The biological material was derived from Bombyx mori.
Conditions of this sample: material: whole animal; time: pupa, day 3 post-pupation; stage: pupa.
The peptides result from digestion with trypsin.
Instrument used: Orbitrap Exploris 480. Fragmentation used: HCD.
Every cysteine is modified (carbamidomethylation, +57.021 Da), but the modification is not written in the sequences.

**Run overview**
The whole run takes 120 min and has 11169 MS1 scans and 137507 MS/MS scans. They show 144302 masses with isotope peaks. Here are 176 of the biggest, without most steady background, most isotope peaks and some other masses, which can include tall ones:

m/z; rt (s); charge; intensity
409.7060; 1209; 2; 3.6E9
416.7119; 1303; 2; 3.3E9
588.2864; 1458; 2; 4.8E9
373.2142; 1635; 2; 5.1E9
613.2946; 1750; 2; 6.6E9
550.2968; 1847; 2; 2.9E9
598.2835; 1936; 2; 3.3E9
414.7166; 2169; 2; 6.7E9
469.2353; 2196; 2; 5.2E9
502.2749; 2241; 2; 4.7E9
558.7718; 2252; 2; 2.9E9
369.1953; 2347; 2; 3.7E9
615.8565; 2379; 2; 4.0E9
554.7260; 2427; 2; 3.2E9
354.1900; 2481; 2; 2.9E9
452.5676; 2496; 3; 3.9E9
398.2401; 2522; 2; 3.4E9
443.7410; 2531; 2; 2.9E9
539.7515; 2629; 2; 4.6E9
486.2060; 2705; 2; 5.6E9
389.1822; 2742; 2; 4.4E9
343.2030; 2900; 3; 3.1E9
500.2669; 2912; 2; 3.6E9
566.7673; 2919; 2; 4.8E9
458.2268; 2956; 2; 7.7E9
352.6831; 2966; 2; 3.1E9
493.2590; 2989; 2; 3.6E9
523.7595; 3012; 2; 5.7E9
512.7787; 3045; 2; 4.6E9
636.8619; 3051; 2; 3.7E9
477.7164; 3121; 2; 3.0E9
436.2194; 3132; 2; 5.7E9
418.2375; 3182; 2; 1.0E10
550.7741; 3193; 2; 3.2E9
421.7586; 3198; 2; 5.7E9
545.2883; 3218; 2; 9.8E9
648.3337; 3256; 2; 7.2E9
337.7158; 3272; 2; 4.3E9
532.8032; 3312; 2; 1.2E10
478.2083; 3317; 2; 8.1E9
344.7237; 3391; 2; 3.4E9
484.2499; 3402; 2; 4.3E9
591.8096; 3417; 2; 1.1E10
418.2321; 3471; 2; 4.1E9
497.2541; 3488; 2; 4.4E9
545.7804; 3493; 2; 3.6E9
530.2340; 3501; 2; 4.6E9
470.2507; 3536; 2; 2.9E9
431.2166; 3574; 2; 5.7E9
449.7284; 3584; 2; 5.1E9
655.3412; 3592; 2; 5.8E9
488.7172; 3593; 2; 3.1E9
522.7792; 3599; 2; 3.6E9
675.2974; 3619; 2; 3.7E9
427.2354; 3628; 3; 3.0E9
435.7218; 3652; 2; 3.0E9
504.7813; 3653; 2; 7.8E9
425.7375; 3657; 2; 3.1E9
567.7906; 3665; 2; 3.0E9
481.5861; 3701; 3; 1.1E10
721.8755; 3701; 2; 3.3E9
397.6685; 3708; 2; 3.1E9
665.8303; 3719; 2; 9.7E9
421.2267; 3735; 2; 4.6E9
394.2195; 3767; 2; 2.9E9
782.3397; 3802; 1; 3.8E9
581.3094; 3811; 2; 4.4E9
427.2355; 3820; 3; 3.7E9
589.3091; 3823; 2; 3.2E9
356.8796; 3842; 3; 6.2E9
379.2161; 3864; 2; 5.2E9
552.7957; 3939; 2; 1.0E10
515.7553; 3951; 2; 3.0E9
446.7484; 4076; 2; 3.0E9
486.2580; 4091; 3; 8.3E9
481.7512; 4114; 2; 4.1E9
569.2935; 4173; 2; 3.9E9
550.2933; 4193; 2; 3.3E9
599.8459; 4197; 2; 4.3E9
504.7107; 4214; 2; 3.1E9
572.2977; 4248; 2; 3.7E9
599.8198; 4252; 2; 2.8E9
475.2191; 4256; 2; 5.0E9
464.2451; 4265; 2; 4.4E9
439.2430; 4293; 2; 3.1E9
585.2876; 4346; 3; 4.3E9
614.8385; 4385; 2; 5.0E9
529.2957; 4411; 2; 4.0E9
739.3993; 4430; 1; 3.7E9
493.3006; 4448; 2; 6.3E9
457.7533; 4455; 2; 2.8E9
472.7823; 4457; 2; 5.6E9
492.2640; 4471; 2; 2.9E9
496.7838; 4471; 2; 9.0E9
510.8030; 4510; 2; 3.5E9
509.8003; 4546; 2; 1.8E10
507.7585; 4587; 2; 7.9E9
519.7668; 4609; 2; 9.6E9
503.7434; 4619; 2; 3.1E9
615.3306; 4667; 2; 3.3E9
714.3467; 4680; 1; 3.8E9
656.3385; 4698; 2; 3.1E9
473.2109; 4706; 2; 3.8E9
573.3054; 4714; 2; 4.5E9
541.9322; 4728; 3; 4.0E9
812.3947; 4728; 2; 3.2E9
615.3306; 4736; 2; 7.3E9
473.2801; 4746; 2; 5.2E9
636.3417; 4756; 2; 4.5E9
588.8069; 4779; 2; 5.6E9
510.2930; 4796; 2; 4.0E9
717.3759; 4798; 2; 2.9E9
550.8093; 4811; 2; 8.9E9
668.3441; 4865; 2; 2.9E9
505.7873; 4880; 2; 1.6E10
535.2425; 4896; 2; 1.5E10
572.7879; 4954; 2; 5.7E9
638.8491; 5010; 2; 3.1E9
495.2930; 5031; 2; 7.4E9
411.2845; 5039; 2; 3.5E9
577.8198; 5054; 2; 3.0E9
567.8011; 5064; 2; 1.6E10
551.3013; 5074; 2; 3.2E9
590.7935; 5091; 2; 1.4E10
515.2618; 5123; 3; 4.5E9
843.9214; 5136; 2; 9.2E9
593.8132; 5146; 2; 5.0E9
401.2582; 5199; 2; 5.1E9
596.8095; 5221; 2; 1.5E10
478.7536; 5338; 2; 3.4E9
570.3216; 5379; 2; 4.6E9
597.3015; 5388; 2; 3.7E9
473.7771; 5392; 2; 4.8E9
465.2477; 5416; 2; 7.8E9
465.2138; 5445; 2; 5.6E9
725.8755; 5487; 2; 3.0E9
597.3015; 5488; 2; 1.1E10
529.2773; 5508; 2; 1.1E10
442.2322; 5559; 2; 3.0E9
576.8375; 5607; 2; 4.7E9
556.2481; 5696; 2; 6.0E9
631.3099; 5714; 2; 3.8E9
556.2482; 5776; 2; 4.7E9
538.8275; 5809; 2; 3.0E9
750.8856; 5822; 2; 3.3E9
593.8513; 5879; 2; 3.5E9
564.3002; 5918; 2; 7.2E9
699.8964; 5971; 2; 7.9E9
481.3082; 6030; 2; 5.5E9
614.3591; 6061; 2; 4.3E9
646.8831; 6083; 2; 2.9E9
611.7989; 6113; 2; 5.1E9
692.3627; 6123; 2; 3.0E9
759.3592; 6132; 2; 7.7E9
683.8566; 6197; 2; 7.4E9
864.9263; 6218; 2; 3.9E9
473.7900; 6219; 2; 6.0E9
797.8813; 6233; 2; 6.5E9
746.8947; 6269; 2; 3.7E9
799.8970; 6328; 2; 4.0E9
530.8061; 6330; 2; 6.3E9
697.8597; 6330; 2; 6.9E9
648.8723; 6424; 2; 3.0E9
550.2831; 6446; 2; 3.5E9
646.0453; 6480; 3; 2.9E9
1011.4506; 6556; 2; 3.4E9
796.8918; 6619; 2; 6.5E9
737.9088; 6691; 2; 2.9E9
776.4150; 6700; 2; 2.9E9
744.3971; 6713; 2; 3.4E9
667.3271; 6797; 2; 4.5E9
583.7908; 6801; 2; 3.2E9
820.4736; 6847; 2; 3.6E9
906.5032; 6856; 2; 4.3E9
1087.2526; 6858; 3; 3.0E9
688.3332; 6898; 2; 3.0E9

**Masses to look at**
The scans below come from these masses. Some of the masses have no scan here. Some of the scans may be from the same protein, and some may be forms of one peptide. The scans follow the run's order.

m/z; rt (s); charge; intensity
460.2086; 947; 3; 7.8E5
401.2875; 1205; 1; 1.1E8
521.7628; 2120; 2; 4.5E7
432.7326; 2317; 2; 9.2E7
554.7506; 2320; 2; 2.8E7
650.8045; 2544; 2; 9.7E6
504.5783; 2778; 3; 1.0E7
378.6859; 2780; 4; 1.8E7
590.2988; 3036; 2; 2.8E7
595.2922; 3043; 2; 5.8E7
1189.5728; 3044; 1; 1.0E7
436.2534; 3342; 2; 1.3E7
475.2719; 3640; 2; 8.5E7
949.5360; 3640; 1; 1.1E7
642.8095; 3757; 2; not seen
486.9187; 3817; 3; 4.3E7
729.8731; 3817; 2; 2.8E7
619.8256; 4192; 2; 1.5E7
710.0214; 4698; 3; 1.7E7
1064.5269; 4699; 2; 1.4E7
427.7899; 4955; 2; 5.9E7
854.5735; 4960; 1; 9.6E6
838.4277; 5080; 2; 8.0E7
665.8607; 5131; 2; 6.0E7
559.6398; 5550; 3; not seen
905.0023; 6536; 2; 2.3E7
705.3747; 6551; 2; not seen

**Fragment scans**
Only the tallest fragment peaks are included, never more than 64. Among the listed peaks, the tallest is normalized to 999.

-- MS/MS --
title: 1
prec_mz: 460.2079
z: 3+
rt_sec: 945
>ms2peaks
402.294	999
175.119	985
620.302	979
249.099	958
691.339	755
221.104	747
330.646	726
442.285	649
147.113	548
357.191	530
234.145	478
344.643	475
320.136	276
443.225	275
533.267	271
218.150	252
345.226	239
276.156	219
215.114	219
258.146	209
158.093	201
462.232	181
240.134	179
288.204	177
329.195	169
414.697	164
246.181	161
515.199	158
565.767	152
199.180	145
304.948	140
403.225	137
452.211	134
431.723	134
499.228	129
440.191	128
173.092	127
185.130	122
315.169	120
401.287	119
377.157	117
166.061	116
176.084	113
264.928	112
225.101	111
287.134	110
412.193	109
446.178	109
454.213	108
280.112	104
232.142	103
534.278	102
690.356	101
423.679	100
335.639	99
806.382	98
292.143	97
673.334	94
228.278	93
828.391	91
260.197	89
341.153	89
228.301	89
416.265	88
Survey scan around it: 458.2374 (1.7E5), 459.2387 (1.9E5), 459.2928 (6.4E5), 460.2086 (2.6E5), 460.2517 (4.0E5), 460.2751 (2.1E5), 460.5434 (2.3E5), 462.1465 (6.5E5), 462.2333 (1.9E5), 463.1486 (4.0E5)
Proposed sequence: (pyro)-QHAGSSHASASAER (confidence 0.99)
Protein: a variant or close relative of Ras-related protein Rab (692903, A0A8R2GCU3)
Peak annotations: 175.12 is y1 | 462.23 is y4 | 533.27 is y5 | 620.30 is y6 | 691.34 is y7 | 828.39 is y8 | 414.70 is y8²⁺ | 565.77 is y12²⁺ | 249.10 is b2 | 320.14 is b3 | 377.16 is b4 | 344.64 is b7²⁺ | 423.68 is b9²⁺ | 158.09 is y1-NH3 | 287.13 is y2-NH3 | 357.19 is y3-H2O | 673.33 is y7-H2O | 446.18 is b5-H2O | 335.64 is b7-H2O²⁺ | 221.10 is a2 | 292.14 is a3

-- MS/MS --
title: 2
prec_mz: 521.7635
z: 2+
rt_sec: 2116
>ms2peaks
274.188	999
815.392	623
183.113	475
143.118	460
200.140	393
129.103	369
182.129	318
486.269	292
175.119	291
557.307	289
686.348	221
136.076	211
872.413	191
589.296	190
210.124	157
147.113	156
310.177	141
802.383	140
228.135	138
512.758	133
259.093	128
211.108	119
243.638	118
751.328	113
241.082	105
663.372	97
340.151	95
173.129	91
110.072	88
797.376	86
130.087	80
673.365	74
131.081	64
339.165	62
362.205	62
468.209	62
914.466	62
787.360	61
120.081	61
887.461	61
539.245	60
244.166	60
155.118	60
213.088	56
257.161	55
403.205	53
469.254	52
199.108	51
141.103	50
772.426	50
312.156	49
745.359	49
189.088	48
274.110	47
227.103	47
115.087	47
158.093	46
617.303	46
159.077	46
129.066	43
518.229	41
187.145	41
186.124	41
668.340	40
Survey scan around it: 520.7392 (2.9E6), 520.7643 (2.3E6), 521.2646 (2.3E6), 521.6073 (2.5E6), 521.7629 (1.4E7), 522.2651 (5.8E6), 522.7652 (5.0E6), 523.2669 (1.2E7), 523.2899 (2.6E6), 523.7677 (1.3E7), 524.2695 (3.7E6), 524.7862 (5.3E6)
Proposed sequence: QVEEAPDVR (confidence 0.99)
Protein: Putative cuticle protein (BmorCPR148, C0H6Z0)
Peak annotations: 175.12 is y1 | 274.19 is y2 | 486.27 is y4 | 243.64 is y4²⁺ | 557.31 is y5 | 686.35 is y6 | 815.39 is y7 | 914.47 is y8 | 228.14 is b2 | 158.09 is y1-NH3 | 257.16 is y2-NH3 | 668.34 is y6-H2O | 797.38 is y7-H2O | 210.12 is b2-H2O | 211.11 is b2-NH3 | 339.17 is b3-H2O | 340.15 is b3-NH3 | 468.21 is b4-H2O | 539.25 is b5-H2O | 751.33 is b7-H2O | 200.14 is a2 | 512.76 is p-H2O²⁺ | 213.09 is internal PD | 241.08 is internal EE-H2O | 259.09 is internal EE | 312.16 is internal PDV

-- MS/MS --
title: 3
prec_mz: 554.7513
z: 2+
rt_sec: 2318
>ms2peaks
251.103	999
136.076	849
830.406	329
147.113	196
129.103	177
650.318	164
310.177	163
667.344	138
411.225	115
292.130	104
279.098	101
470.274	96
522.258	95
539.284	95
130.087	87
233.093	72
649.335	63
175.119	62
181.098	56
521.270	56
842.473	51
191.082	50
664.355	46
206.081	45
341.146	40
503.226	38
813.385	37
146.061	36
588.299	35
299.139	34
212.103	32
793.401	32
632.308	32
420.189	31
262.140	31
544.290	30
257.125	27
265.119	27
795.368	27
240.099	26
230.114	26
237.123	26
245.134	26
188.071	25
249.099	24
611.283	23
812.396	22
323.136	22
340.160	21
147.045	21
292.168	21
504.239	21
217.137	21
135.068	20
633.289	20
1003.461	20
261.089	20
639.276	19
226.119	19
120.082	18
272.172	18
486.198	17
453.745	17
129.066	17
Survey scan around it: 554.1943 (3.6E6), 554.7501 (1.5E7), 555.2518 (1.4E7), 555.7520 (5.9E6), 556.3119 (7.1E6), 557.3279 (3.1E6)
Proposed sequence: DYYQQTYK (confidence 0.99)
Protein: Putative cuticle protein (BmorCPR148, C0H6Z0)
Peak annotations: 147.11 is y1 | 310.18 is y2 | 411.23 is y3 | 539.28 is y4 | 667.34 is y5 | 830.41 is y6 | 279.10 is b2 | 129.10 is y1-H2O | 130.09 is y1-NH3 | 292.17 is y2-H2O | 521.27 is y4-H2O | 522.26 is y4-NH3 | 649.34 is y5-H2O | 650.32 is y5-NH3 | 812.40 is y6-H2O | 813.39 is y6-NH3 | 261.09 is b2-H2O | 251.10 is a2 | 212.10 is internal QT-H2O | 230.11 is internal QT | 237.12 is internal TY-CO | 257.13 is internal QQ | 265.12 is internal TY | 292.13 is internal YQ | 420.19 is internal YQQ | 136.08 is imm(Y)

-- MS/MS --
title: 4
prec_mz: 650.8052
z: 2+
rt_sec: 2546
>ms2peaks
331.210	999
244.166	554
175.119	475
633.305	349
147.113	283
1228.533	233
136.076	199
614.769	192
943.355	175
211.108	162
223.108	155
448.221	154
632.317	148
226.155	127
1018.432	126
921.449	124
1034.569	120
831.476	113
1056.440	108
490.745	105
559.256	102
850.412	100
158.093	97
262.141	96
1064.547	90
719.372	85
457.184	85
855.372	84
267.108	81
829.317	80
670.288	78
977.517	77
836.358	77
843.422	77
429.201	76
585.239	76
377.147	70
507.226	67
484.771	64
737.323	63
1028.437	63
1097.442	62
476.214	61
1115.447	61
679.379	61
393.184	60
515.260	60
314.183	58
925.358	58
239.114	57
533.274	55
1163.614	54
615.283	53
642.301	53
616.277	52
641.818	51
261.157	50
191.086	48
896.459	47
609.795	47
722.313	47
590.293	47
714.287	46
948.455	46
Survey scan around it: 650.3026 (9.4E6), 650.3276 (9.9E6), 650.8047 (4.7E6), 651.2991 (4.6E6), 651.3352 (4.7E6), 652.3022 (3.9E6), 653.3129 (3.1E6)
Proposed sequence: DGFHQEDNLPK selected as M+1 (confidence 0.99)
Protein: Putative cuticle protein (BmorCPR148, C0H6Z0)
Peak annotations: 147.11 is y1 | 244.17 is y2 | 843.42 is y7 | 490.75 is y8²⁺ | 457.18 is b4 | 585.24 is b5 | 714.29 is b6 | 829.32 is b7 | 943.36 is b8 | 1056.44 is b9 | 226.16 is y2-H2O

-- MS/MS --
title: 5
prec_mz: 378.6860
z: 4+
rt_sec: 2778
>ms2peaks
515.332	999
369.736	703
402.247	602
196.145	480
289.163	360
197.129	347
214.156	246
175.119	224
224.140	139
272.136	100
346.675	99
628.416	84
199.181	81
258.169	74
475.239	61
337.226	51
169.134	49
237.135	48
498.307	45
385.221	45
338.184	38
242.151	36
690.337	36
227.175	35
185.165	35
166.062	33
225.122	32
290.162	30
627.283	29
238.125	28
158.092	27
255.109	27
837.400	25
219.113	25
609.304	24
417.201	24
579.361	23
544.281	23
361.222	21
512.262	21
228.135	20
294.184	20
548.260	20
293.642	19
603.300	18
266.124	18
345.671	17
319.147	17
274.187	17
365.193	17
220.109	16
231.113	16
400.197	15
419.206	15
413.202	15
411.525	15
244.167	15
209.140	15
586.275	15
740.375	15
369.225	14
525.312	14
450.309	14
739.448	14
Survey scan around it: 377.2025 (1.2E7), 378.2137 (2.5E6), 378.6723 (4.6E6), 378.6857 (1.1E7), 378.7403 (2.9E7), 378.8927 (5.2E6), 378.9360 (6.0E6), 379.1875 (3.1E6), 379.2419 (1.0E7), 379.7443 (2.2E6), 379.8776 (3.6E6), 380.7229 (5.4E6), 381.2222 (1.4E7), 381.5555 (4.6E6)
Proposed sequence: YVHQFFSQHYR (confidence 0.90)
Protein: Ras-related protein Rab (692903, A0A8R2GCU3)
Peak annotations: 175.12 is y1 | 338.18 is y2 | 475.24 is y3 | 238.13 is y3²⁺ | 603.30 is y4 | 690.34 is y5 | 345.67 is y5²⁺ | 837.40 is y6 | 419.21 is y6²⁺ | 417.20 is y9³⁺ | 400.20 is b3 | 158.09 is y1-NH3 | 586.28 is y4-NH3 | 293.64 is y4-NH3²⁺ | 548.26 is y8-NH3²⁺

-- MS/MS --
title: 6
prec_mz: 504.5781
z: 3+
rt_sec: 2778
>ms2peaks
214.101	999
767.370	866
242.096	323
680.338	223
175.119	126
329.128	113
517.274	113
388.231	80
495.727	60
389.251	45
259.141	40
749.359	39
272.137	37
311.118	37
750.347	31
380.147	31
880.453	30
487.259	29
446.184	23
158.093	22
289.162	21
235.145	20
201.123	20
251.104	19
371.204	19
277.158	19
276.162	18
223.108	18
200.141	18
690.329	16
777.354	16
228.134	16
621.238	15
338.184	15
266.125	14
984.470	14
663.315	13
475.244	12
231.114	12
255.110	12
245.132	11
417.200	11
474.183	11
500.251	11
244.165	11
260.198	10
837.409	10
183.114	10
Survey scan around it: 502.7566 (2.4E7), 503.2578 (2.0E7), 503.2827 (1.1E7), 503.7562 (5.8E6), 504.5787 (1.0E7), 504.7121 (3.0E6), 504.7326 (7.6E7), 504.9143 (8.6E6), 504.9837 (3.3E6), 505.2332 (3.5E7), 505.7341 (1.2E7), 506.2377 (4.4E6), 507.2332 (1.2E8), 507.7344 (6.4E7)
The same neutral mass as scan 5, at another charge and at about the same time. The peaks in common include that scan's y1, y2, y3, y5, y6 and y9³⁺.
Proposed sequence: YVHQFFSQHYR (confidence 0.90)
Protein: Ras-related protein Rab (692903, A0A8R2GCU3)
Peak annotations: 175.12 is y1 | 338.18 is y2 | 475.24 is y3 | 690.33 is y5 | 837.41 is y6 | 984.47 is y7 | 417.20 is y9³⁺ | 158.09 is y1-NH3 | 245.13 is b2-H2O | 235.15 is a2

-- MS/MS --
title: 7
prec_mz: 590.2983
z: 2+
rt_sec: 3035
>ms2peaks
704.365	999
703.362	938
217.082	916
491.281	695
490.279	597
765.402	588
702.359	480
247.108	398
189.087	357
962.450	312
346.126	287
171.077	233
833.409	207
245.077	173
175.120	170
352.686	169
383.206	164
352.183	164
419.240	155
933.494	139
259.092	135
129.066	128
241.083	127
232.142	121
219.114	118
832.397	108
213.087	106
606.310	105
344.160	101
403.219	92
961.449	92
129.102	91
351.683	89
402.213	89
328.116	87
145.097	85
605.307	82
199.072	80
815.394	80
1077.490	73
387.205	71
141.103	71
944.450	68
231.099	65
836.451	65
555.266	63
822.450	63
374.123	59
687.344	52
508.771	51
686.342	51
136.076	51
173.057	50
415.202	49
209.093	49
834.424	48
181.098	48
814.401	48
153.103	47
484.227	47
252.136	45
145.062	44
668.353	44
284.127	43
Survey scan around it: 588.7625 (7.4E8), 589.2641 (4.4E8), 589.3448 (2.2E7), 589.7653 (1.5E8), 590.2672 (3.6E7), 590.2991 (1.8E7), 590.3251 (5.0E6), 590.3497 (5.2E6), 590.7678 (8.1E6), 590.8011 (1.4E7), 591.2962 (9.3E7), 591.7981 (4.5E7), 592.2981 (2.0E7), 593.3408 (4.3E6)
Proposed sequence: no confident match
Part of the spectrum fits: TDEEPDAPFR/2 at m/z 588.76, with 175.12 is y1 | 217.08 is b2 | 346.13 is b3 | 419.24 is y3 | 490.28 is y4 | 605.31 is y5 | 702.36 is y6

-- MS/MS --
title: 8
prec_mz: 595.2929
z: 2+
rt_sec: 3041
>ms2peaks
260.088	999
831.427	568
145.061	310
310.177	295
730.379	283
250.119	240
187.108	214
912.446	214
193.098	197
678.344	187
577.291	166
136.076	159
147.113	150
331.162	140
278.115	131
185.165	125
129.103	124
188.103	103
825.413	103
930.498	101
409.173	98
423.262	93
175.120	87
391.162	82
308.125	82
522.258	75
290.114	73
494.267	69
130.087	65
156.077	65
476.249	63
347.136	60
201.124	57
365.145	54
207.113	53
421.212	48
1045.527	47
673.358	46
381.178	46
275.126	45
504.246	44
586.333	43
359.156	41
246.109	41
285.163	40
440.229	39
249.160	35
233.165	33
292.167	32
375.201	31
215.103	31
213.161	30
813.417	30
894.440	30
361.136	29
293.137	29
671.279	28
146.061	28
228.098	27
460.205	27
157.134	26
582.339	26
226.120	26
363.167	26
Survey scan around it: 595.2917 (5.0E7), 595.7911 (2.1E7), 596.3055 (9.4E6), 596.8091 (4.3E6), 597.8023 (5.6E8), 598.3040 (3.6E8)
Proposed sequence: SGDVTGSYIYK (confidence 0.99)
Protein: Putative cuticle protein (BmorCPR148, C0H6Z0)
Peak annotations: 147.11 is y1 | 310.18 is y2 | 423.26 is y3 | 673.36 is y5 | 730.38 is y6 | 831.43 is y7 | 930.50 is y8 | 1045.53 is y9 | 145.06 is b2 | 260.09 is b3 | 359.16 is b4 | 460.21 is b5 | 129.10 is y1-H2O | 130.09 is y1-NH3 | 292.17 is y2-H2O | 813.42 is y7-H2O | 331.16 is a4 | 187.11 is internal DV-CO | 201.12 is internal VT | 215.10 is internal DV | 228.10 is internal TGS-H2O | 246.11 is internal TGS | 290.11 is internal GSY-H2O | 308.13 is internal GSY | 409.17 is internal TGSY | 421.21 is internal GSYI | 136.08 is imm(Y)

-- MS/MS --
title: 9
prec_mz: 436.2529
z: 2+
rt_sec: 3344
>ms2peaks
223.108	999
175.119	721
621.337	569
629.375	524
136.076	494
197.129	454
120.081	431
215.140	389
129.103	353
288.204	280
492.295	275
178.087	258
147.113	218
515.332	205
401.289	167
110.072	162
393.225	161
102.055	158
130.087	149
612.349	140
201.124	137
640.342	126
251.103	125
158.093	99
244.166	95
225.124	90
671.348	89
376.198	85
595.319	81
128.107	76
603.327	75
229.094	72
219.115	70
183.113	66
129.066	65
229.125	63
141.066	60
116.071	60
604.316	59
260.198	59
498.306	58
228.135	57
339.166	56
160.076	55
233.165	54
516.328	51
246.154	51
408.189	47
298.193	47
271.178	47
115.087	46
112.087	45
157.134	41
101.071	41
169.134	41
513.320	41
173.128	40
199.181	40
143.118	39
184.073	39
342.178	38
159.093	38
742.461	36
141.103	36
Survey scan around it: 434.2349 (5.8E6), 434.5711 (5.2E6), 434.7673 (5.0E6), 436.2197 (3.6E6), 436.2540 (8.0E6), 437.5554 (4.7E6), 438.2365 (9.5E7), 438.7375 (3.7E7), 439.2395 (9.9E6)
Proposed sequence: ELNNLIR (confidence 0.95) or ELNNIIR (confidence 0.05)
Mass alone cannot separate the I and L versions.
Protein: Spondin domain-containing protein (A0A8R2AI00)
Peak annotations under the best match: 175.12 is y1 | 288.20 is y2 | 401.29 is y3 | 515.33 is y4 | 629.38 is y5 | 742.46 is y6 | 158.09 is y1-NH3 | 271.18 is y2-NH3 | 498.31 is y4-NH3 | 612.35 is y5-NH3 | 225.12 is b2-H2O | 339.17 is b3-H2O | 102.06 is a1 | 215.14 is a2 | 342.18 is internal LNN | 112.09 is imm(R-NH3)

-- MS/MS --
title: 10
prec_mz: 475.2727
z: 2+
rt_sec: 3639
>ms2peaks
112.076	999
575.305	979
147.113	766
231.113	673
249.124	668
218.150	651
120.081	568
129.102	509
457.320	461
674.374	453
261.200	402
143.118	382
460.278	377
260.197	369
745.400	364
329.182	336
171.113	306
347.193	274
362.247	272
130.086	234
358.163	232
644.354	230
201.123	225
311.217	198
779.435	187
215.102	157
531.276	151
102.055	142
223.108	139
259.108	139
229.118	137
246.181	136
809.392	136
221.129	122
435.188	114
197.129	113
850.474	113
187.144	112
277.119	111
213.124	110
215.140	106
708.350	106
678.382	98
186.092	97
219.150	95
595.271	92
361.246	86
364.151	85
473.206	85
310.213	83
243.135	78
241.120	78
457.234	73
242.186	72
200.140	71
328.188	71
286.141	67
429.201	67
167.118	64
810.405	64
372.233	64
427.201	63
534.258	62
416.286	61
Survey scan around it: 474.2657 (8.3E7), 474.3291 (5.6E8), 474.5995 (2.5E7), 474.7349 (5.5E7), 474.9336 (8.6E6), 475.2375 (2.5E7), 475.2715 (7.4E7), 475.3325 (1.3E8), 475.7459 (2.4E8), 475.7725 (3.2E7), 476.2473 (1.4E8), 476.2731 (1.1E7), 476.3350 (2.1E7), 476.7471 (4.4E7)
Proposed sequence: VATFDAVVK (confidence 0.99)
Protein: Ras-related protein Rab (692903, A0A8R2GCU3)
Peak annotations: 147.11 is y1 | 246.18 is y2 | 416.29 is y4 | 678.38 is y6 | 779.44 is y7 | 850.47 is y8 | 171.11 is b2 | 534.26 is b5 | 129.10 is y1-H2O | 130.09 is y1-NH3 | 143.12 is a2 | 120.08 is imm(F)

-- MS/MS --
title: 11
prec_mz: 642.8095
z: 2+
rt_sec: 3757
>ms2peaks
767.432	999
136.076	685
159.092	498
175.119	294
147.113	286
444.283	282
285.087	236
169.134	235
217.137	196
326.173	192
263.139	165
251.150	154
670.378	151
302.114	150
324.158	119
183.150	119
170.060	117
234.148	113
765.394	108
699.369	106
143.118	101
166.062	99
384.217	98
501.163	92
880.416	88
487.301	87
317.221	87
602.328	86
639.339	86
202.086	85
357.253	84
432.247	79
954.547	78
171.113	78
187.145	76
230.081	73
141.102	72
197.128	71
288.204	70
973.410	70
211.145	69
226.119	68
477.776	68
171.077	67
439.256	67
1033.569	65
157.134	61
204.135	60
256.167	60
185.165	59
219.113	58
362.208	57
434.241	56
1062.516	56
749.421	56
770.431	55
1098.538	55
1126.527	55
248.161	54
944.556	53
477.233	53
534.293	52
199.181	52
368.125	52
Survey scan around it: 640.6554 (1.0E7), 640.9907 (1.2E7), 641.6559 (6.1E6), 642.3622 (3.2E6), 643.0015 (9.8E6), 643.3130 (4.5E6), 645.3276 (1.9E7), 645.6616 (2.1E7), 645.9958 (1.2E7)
Proposed sequence: WDTDPPEPISK (confidence 0.99)
Protein: Spondin domain-containing protein (A0A8R2AI00)
Peak annotations: 147.11 is y1 | 234.15 is y2 | 444.28 is y4 | 670.38 is y6 | 767.43 is y7 | 384.22 is y7²⁺ | 1098.54 is y10 | 302.11 is b2 | 749.42 is y7-H2O | 324.16 is internal PPE | 534.29 is internal PPEPI | 159.09 is imm(W)

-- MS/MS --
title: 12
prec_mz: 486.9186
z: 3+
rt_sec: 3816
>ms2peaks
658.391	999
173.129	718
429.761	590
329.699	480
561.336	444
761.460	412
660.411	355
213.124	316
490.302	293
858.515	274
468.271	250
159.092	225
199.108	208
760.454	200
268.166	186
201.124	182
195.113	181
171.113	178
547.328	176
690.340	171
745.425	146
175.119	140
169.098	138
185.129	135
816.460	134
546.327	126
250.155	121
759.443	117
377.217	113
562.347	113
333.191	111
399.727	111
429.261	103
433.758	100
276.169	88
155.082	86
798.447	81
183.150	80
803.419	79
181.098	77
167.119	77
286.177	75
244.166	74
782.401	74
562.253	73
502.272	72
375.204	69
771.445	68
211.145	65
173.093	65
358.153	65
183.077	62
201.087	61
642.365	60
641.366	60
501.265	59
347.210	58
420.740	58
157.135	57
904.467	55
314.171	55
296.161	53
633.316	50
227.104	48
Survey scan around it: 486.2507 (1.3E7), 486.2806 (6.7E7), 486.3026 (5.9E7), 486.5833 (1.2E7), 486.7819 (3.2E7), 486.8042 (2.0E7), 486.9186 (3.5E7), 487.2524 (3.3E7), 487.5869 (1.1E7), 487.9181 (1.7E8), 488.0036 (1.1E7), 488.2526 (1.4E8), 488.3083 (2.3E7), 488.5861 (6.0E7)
Proposed sequence: TVEAGPTLGHYWK (confidence 0.99)
Protein: Putative cuticle protein (BmorCPR148, C0H6Z0)
Peak annotations: 333.19 is y2 | 633.32 is y4 | 690.34 is y5 | 803.42 is y6 | 904.47 is y7 | 501.27 is y8²⁺ | 201.12 is b2 | 173.13 is a2 | 159.09 is imm(W)

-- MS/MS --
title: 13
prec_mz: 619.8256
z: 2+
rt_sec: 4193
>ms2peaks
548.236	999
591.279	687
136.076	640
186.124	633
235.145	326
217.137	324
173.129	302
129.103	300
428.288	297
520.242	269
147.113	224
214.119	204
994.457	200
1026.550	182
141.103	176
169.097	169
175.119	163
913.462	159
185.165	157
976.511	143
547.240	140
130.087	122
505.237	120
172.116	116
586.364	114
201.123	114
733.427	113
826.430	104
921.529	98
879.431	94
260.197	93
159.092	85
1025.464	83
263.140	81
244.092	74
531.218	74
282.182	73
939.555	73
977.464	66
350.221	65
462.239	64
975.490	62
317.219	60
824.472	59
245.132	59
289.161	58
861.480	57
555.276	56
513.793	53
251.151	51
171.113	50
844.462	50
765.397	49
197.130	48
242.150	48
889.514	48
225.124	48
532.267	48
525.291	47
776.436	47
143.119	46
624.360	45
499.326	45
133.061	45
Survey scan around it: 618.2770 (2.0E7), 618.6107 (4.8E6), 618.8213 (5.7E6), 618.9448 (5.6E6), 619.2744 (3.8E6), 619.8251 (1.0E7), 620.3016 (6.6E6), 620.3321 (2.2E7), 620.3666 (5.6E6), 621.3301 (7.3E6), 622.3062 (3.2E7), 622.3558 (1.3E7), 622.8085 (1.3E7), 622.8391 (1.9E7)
Proposed sequence: VYDQFSAPAIK (confidence 0.99)
Protein: Spondin domain-containing protein (A0A8R2AI00)
Peak annotations: 147.11 is y1 | 260.20 is y2 | 428.29 is y4 | 499.33 is y5 | 586.36 is y6 | 733.43 is y7 | 861.48 is y8 | 976.51 is y9 | 263.14 is b2 | 129.10 is y1-H2O | 130.09 is y1-NH3 | 844.46 is y8-NH3 | 245.13 is b2-H2O | 235.15 is a2 | 282.18 is internal PAI | 136.08 is imm(Y)

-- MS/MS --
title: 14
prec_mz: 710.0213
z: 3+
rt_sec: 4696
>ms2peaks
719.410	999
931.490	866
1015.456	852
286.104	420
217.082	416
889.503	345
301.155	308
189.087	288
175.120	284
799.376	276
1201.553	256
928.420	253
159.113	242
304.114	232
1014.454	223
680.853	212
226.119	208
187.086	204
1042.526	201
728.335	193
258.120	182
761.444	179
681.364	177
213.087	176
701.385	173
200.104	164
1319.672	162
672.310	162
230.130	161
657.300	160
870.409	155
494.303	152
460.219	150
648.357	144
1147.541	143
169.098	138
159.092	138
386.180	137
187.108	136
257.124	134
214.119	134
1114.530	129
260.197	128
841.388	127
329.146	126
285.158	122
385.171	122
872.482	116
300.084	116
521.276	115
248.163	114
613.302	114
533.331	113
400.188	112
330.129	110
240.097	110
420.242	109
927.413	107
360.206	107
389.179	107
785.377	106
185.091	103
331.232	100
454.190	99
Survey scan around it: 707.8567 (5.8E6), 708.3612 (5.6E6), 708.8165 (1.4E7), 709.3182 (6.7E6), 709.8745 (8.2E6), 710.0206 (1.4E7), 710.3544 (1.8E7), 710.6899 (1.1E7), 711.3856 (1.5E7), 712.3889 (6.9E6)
Proposed sequence: AWQEAAAAAAQQPDPQYALK (confidence 0.99)
Protein: Putative cuticle protein (BmorCPR148, C0H6Z0)
Peak annotations: 260.20 is y2 | 331.23 is y3 | 494.30 is y4 | 719.41 is y6 | 360.21 is y6²⁺ | 931.49 is y8 | 258.12 is b2 | 386.18 is b3 | 657.30 is b6 | 728.34 is b7 | 799.38 is b8 | 870.41 is b9 | 1042.53 is y9-NH3 | 521.28 is y9-H2O²⁺ | 230.13 is a2 | 214.12 is internal AAA | 285.16 is internal AAAA | 329.15 is internal QEA | 389.18 is internal PQY | 460.22 is internal PQYA | 159.09 is imm(W)

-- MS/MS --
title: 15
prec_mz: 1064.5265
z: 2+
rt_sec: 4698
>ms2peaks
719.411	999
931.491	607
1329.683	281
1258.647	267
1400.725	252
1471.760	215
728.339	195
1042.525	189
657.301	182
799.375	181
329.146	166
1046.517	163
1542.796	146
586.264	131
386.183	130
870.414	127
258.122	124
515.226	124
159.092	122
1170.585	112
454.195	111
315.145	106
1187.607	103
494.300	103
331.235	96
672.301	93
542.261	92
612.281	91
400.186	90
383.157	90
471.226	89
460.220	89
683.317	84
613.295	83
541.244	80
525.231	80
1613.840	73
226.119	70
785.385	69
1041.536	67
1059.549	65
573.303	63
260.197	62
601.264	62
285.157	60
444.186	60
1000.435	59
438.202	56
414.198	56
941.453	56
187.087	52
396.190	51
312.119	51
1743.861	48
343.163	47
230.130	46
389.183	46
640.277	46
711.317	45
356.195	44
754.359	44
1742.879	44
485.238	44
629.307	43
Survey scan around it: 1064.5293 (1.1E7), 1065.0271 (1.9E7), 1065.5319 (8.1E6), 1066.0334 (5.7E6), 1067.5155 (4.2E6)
Same neutral mass as scan 14, in a different charge state and at about the same time. Recurring here: that scan's b7, b8, b9, y2, y3, y4, y6 and y8.
Proposed sequence: AWQEAAAAAAQQPDPQYALK (confidence 0.99)
Protein: Putative cuticle protein (BmorCPR148, C0H6Z0)
Peak annotations: 260.20 is y2 | 331.24 is y3 | 494.30 is y4 | 719.41 is y6 | 931.49 is y8 | 1059.55 is y9 | 1187.61 is y10 | 1258.65 is y11 | 1329.68 is y12 | 1400.73 is y13 | 1471.76 is y14 | 1542.80 is y15 | 1613.84 is y16 | 1742.88 is y17 | 258.12 is b2 | 386.18 is b3 | 515.23 is b4 | 586.26 is b5 | 657.30 is b6 | 728.34 is b7 | 799.38 is b8 | 870.41 is b9 | 941.45 is b10 | 1041.54 is y9-H2O | 1042.53 is y9-NH3 | 1170.59 is y10-NH3 | 640.28 is b6-NH3 | 711.32 is b7-NH3 | 230.13 is a2 | 629.31 is a6 | 226.12 is internal QP | 285.16 is internal AAAA | 315.15 is internal WQ | 329.15 is internal QEA | 343.16 is internal EAAA | 389.18 is internal PQY | 400.19 is internal QEAA | 438.20 is internal QPDP | 444.19 is internal WQE | 460.22 is internal PQYA | 573.30 is internal PQYAL | 601.26 is internal PDPQY | 672.30 is internal PDPQYA | 159.09 is imm(W)

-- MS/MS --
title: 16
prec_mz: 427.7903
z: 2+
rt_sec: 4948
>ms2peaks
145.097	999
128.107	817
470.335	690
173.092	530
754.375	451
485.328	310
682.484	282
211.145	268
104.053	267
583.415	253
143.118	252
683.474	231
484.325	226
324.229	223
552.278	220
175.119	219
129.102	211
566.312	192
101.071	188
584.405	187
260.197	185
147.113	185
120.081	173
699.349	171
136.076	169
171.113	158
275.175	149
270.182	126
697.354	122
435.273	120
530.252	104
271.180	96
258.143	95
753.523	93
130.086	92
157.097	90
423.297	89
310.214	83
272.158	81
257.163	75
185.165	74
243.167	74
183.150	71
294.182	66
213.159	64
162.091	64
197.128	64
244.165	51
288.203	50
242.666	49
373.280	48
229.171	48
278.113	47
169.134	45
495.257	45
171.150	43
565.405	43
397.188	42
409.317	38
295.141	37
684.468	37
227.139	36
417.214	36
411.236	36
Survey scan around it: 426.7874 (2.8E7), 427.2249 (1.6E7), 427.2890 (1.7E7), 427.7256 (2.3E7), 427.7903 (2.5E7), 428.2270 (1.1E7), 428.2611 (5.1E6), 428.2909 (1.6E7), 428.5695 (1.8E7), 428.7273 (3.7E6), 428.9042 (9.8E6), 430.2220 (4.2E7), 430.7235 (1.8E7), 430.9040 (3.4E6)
Proposed sequence: TAVLPLIK (confidence 0.99)
Protein: Putative cuticle protein (BmorCPR148, C0H6Z0)
Peak annotations: 147.11 is y1 | 260.20 is y2 | 373.28 is y3 | 470.34 is y4 | 583.42 is y5 | 682.48 is y6 | 753.52 is y7 | 173.09 is b2 | 272.16 is b3 | 129.10 is y1-H2O | 130.09 is y1-NH3 | 243.17 is y2-NH3 | 145.10 is a2 | 244.17 is a3 | 310.21 is internal VLP | 324.23 is internal LPL | 423.30 is internal VLPL

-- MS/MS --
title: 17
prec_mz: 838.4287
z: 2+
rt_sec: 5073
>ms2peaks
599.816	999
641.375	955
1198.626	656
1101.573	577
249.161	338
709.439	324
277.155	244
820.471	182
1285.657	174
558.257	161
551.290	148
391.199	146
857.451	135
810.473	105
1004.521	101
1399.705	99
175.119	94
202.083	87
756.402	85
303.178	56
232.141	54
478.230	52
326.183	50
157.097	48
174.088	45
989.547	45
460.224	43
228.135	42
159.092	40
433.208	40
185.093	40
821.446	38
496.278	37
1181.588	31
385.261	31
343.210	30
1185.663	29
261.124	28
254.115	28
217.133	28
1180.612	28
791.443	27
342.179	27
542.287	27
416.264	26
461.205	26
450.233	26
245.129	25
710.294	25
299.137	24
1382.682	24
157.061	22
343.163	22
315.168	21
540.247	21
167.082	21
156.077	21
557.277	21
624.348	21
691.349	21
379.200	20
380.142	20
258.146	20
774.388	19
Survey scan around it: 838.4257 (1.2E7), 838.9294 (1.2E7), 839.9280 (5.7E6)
Proposed sequence: YLNSPPFTDPQLAGR (confidence 0.99)
Protein: Putative cuticle protein (BmorCPR148, C0H6Z0)
Peak annotations: 175.12 is y1 | 232.14 is y2 | 303.18 is y3 | 416.26 is y4 | 641.38 is y6 | 756.40 is y7 | 857.45 is y8 | 1004.52 is y9 | 1101.57 is y10 | 551.29 is y10²⁺ | 1198.63 is y11 | 599.82 is y11²⁺ | 1285.66 is y12 | 1399.71 is y13 | 277.16 is b2 | 391.20 is b3 | 478.23 is b4 | 624.35 is y6-NH3 | 542.29 is y10-H2O²⁺ | 1180.61 is y11-H2O | 1181.59 is y11-NH3 | 1382.68 is y13-NH3 | 691.35 is y13-H2O²⁺ | 460.22 is b4-H2O | 461.21 is b4-NH3 | 557.28 is b5-H2O | 558.26 is b5-NH3 | 249.16 is a2 | 450.23 is a4 | 157.10 is internal SP-CO | 167.08 is internal SP-H2O | 174.09 is internal NS-CO | 185.09 is internal SP | 202.08 is internal NS | 217.13 is internal PF-CO | 228.14 is internal LN | 245.13 is internal PF | 299.14 is internal NSP | 315.17 is internal LNS | 342.18 is internal PPF

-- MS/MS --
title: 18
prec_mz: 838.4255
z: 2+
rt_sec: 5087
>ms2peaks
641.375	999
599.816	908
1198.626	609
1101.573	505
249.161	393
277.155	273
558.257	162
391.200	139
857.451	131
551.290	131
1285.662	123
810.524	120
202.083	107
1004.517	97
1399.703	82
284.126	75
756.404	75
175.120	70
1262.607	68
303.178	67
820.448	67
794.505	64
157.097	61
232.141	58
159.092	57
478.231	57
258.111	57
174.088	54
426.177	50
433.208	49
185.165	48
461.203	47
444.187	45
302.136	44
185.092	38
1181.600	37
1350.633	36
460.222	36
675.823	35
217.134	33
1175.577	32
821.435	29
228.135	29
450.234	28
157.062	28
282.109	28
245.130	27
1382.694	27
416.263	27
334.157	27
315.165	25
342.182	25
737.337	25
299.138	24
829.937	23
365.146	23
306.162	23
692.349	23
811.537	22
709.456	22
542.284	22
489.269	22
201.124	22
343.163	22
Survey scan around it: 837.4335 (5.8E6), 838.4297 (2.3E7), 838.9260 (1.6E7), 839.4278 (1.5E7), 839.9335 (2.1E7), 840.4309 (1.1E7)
The same precursor as scan 17 and at about the same time. Shared peaks include scan 17's y8, y9, y10, y10²⁺, y11, y11²⁺, y12 and y13.
Proposed sequence: YLNSPPFTDPQLAGR (confidence 0.99)
Protein: Putative cuticle protein (BmorCPR148, C0H6Z0)
Peak annotations: 175.12 is y1 | 232.14 is y2 | 303.18 is y3 | 416.26 is y4 | 641.38 is y6 | 756.40 is y7 | 857.45 is y8 | 1004.52 is y9 | 1101.57 is y10 | 551.29 is y10²⁺ | 1198.63 is y11 | 599.82 is y11²⁺ | 1285.66 is y12 | 1399.70 is y13 | 277.16 is b2 | 391.20 is b3 | 478.23 is b4 | 542.28 is y10-H2O²⁺ | 1181.60 is y11-NH3 | 460.22 is b4-H2O | 461.20 is b4-NH3 | 558.26 is b5-NH3 | 249.16 is a2 | 450.23 is a4 | 157.10 is internal SP-CO | 174.09 is internal NS-CO | 185.09 is internal SP | 202.08 is internal NS | 217.13 is internal PF-CO | 228.14 is internal LN | 245.13 is internal PF | 299.14 is internal NSP | 315.17 is internal LNS | 342.18 is internal PPF

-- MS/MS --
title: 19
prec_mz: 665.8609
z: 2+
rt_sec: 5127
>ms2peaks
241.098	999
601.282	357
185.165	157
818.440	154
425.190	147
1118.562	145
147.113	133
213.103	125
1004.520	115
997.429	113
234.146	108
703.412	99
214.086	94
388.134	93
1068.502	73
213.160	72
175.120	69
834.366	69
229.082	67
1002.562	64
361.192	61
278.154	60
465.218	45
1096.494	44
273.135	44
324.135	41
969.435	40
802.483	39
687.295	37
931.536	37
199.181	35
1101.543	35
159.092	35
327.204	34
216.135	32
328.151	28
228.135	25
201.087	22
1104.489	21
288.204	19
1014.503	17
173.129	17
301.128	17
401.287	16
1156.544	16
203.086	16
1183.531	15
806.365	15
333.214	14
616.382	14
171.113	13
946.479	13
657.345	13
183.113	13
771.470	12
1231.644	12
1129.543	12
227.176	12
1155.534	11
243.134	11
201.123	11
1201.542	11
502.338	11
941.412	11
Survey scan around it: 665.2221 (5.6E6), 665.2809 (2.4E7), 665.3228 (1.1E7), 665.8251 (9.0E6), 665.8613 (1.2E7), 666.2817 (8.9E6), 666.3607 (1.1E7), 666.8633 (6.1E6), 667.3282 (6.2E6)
Proposed sequence: VLNWDSNTIIR (confidence 0.99)
Protein: Ras-related protein Rab (692903, A0A8R2GCU3)
Peak annotations: 175.12 is y1 | 288.20 is y2 | 401.29 is y3 | 502.34 is y4 | 616.38 is y5 | 703.41 is y6 | 818.44 is y7 | 1004.52 is y8 | 1118.56 is y9 | 1231.64 is y10 | 213.16 is b2 | 327.20 is b3 | 1101.54 is y9-NH3 | 185.17 is a2 | 657.35 is p-NH3²⁺ | 159.09 is imm(W)

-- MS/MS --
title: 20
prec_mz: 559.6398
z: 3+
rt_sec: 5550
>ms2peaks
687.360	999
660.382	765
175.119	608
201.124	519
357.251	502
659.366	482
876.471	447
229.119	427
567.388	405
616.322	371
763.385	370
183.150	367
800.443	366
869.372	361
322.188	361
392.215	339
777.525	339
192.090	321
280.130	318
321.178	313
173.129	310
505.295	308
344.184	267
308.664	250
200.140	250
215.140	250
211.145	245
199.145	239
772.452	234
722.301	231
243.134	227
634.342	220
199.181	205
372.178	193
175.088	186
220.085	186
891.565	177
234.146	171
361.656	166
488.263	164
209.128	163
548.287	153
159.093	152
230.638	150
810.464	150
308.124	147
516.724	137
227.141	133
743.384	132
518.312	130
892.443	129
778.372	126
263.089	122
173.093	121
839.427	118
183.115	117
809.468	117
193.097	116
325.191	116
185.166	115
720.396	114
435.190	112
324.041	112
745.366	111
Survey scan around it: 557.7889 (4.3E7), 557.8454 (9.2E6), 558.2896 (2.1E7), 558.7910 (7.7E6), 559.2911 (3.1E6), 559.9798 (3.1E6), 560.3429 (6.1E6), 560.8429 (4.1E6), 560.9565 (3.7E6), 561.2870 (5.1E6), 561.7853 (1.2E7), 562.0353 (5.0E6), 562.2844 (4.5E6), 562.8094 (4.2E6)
Proposed sequence: unidentified
Part of the spectrum fits: ARPYQAILEEIASSK/3 at m/z 559.30, with 234.15 is y2 | 321.18 is y3 | 392.22 is y4 | 488.26 is b4 | 505.30 is y5 | 616.32 is b5 | 634.34 is y6 | 687.36 is b6 | 763.39 is y7 | 800.44 is b7 | 876.47 is y8

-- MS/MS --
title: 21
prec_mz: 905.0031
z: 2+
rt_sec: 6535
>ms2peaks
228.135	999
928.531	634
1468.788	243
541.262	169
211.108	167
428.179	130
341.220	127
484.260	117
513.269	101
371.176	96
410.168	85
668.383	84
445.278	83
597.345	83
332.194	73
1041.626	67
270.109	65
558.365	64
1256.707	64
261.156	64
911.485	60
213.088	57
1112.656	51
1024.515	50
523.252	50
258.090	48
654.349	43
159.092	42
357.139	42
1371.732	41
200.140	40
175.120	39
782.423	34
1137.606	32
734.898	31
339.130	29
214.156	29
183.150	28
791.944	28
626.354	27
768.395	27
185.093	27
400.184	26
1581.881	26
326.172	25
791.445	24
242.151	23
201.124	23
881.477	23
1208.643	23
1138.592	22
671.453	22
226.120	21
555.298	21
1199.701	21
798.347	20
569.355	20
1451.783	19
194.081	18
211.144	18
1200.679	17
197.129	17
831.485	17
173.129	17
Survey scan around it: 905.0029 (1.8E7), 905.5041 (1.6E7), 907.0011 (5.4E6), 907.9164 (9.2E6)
Proposed sequence: VQLPDGSAIPCILLANK (confidence 0.99)
Protein: Ras-related protein Rab (692903, A0A8R2GCU3)
Peak annotations: 261.16 is y2 | 332.19 is y3 | 445.28 is y4 | 558.37 is y5 | 671.45 is y6 | 831.49 is y7 | 928.53 is y8 | 1041.63 is y9 | 1112.66 is y10 | 1199.70 is y11 | 1256.71 is y12 | 1371.73 is y13 | 1468.79 is y14 | 734.90 is y14²⁺ | 1581.88 is y15 | 791.45 is y15²⁺ | 228.14 is b2 | 341.22 is b3 | 768.40 is b8 | 881.48 is b9 | 211.11 is b2-NH3 | 200.14 is a2 | 183.15 is internal LP-CO | 185.09 is internal PD-CO | 211.14 is internal LP | 213.09 is internal PD | 214.16 is internal QL-CO | 242.15 is internal QL | 258.09 is internal PC | 270.11 is internal PDG | 326.17 is internal LPD | 371.18 is internal IPC | 428.18 is internal PDGSA | 484.26 is internal IPCI | 541.26 is internal PDGSAI | 597.35 is internal PCILL | 668.38 is internal PCILLA | 791.94 is y15²⁺+i

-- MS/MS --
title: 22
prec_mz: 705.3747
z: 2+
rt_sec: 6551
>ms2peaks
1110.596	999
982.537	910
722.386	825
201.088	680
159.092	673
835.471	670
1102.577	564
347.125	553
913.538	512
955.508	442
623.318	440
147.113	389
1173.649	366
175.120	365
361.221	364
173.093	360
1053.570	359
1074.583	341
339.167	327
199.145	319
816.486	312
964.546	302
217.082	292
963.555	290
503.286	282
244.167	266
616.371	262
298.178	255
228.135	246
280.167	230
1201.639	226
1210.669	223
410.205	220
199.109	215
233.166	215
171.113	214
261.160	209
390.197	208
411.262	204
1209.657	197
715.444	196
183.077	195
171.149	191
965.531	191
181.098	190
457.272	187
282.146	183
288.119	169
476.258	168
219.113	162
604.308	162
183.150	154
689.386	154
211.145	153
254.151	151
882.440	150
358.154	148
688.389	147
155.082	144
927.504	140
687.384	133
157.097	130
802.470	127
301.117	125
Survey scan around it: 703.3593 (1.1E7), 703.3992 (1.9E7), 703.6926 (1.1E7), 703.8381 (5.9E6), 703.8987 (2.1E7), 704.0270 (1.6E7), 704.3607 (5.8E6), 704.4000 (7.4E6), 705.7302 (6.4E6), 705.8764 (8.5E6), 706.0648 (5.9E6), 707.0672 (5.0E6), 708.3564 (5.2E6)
Proposed sequence: EAVGAFIVFDVSR (confidence 0.99)
Protein: Ras-related protein Rab (692903, A0A8R2GCU3)
Peak annotations: 175.12 is y1 | 361.22 is y3 | 623.32 is y5 | 722.39 is y6 | 835.47 is y7 | 982.54 is y8 | 1053.57 is y9 | 1110.60 is y10 | 1209.66 is y11 | 201.09 is b2 | 183.08 is b2-H2O | 282.15 is b3-H2O | 339.17 is b4-H2O | 410.21 is b5-H2O | 173.09 is a2 | 228.14 is internal AVG | 1210.67 is y11+i

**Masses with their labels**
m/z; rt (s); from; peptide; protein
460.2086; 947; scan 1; (pyro)-QHAGSSHASASAER; a variant or close relative of Ras-related protein Rab (A0A8R2GCU3)
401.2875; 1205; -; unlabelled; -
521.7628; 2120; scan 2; QVEEAPDVR; BmorCPR148
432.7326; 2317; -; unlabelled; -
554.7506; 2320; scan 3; DYYQQTYK; BmorCPR148
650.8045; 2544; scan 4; DGFHQEDNLPK selected as M+1; BmorCPR148
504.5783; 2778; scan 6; YVHQFFSQHYR; Ras-related protein Rab (A0A8R2GCU3)
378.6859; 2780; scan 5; YVHQFFSQHYR; Ras-related protein Rab (A0A8R2GCU3)
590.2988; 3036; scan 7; unlabelled; -
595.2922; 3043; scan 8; SGDVTGSYIYK; BmorCPR148
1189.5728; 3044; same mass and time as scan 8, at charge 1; SGDVTGSYIYK; BmorCPR148
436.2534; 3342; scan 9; ELNNLIR; Spondin domain-containing protein (A0A8R2AI00)
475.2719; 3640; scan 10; VATFDAVVK; Ras-related protein Rab (A0A8R2GCU3)
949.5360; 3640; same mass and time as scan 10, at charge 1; VATFDAVVK; Ras-related protein Rab (A0A8R2GCU3)
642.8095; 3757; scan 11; WDTDPPEPISK; Spondin domain-containing protein (A0A8R2AI00)
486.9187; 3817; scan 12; TVEAGPTLGHYWK; BmorCPR148
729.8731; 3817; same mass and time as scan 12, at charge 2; TVEAGPTLGHYWK; BmorCPR148
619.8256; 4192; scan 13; VYDQFSAPAIK; Spondin domain-containing protein (A0A8R2AI00)
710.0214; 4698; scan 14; AWQEAAAAAAQQPDPQYALK; BmorCPR148
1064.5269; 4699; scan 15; AWQEAAAAAAQQPDPQYALK; BmorCPR148
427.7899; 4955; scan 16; TAVLPLIK; BmorCPR148
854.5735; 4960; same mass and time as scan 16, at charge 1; TAVLPLIK; BmorCPR148
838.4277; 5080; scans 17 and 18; YLNSPPFTDPQLAGR; BmorCPR148
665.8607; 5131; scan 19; VLNWDSNTIIR; Ras-related protein Rab (A0A8R2GCU3)
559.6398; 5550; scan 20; unlabelled; -
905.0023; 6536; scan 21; VQLPDGSAIPCILLANK; Ras-related protein Rab (A0A8R2GCU3)
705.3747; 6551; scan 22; EAVGAFIVFDVSR; Ras-related protein Rab (A0A8R2GCU3)

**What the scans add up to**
- Scans 1, 5, 6, 10, 19, 21 and 22: 6 peptides of Ras-related protein Rab (692903, A0A8R2GCU3) or of its close relatives.
- Scans 2, 3, 4, 8, 12, 14, 15, 16, 17 and 18: 8 peptides of Putative cuticle protein (BmorCPR148, C0H6Z0). These scans cover residues 37-59, 67-79, 127-137, 153-163, 168-176, 185-204 and 209-216 of its 363 residues.
- Scans 9, 11 and 13: 3 peptides of Spondin domain-containing protein (A0A8R2AI00). These scans cover residues 105-115, 187-197 and 236-242 of its 425 residues.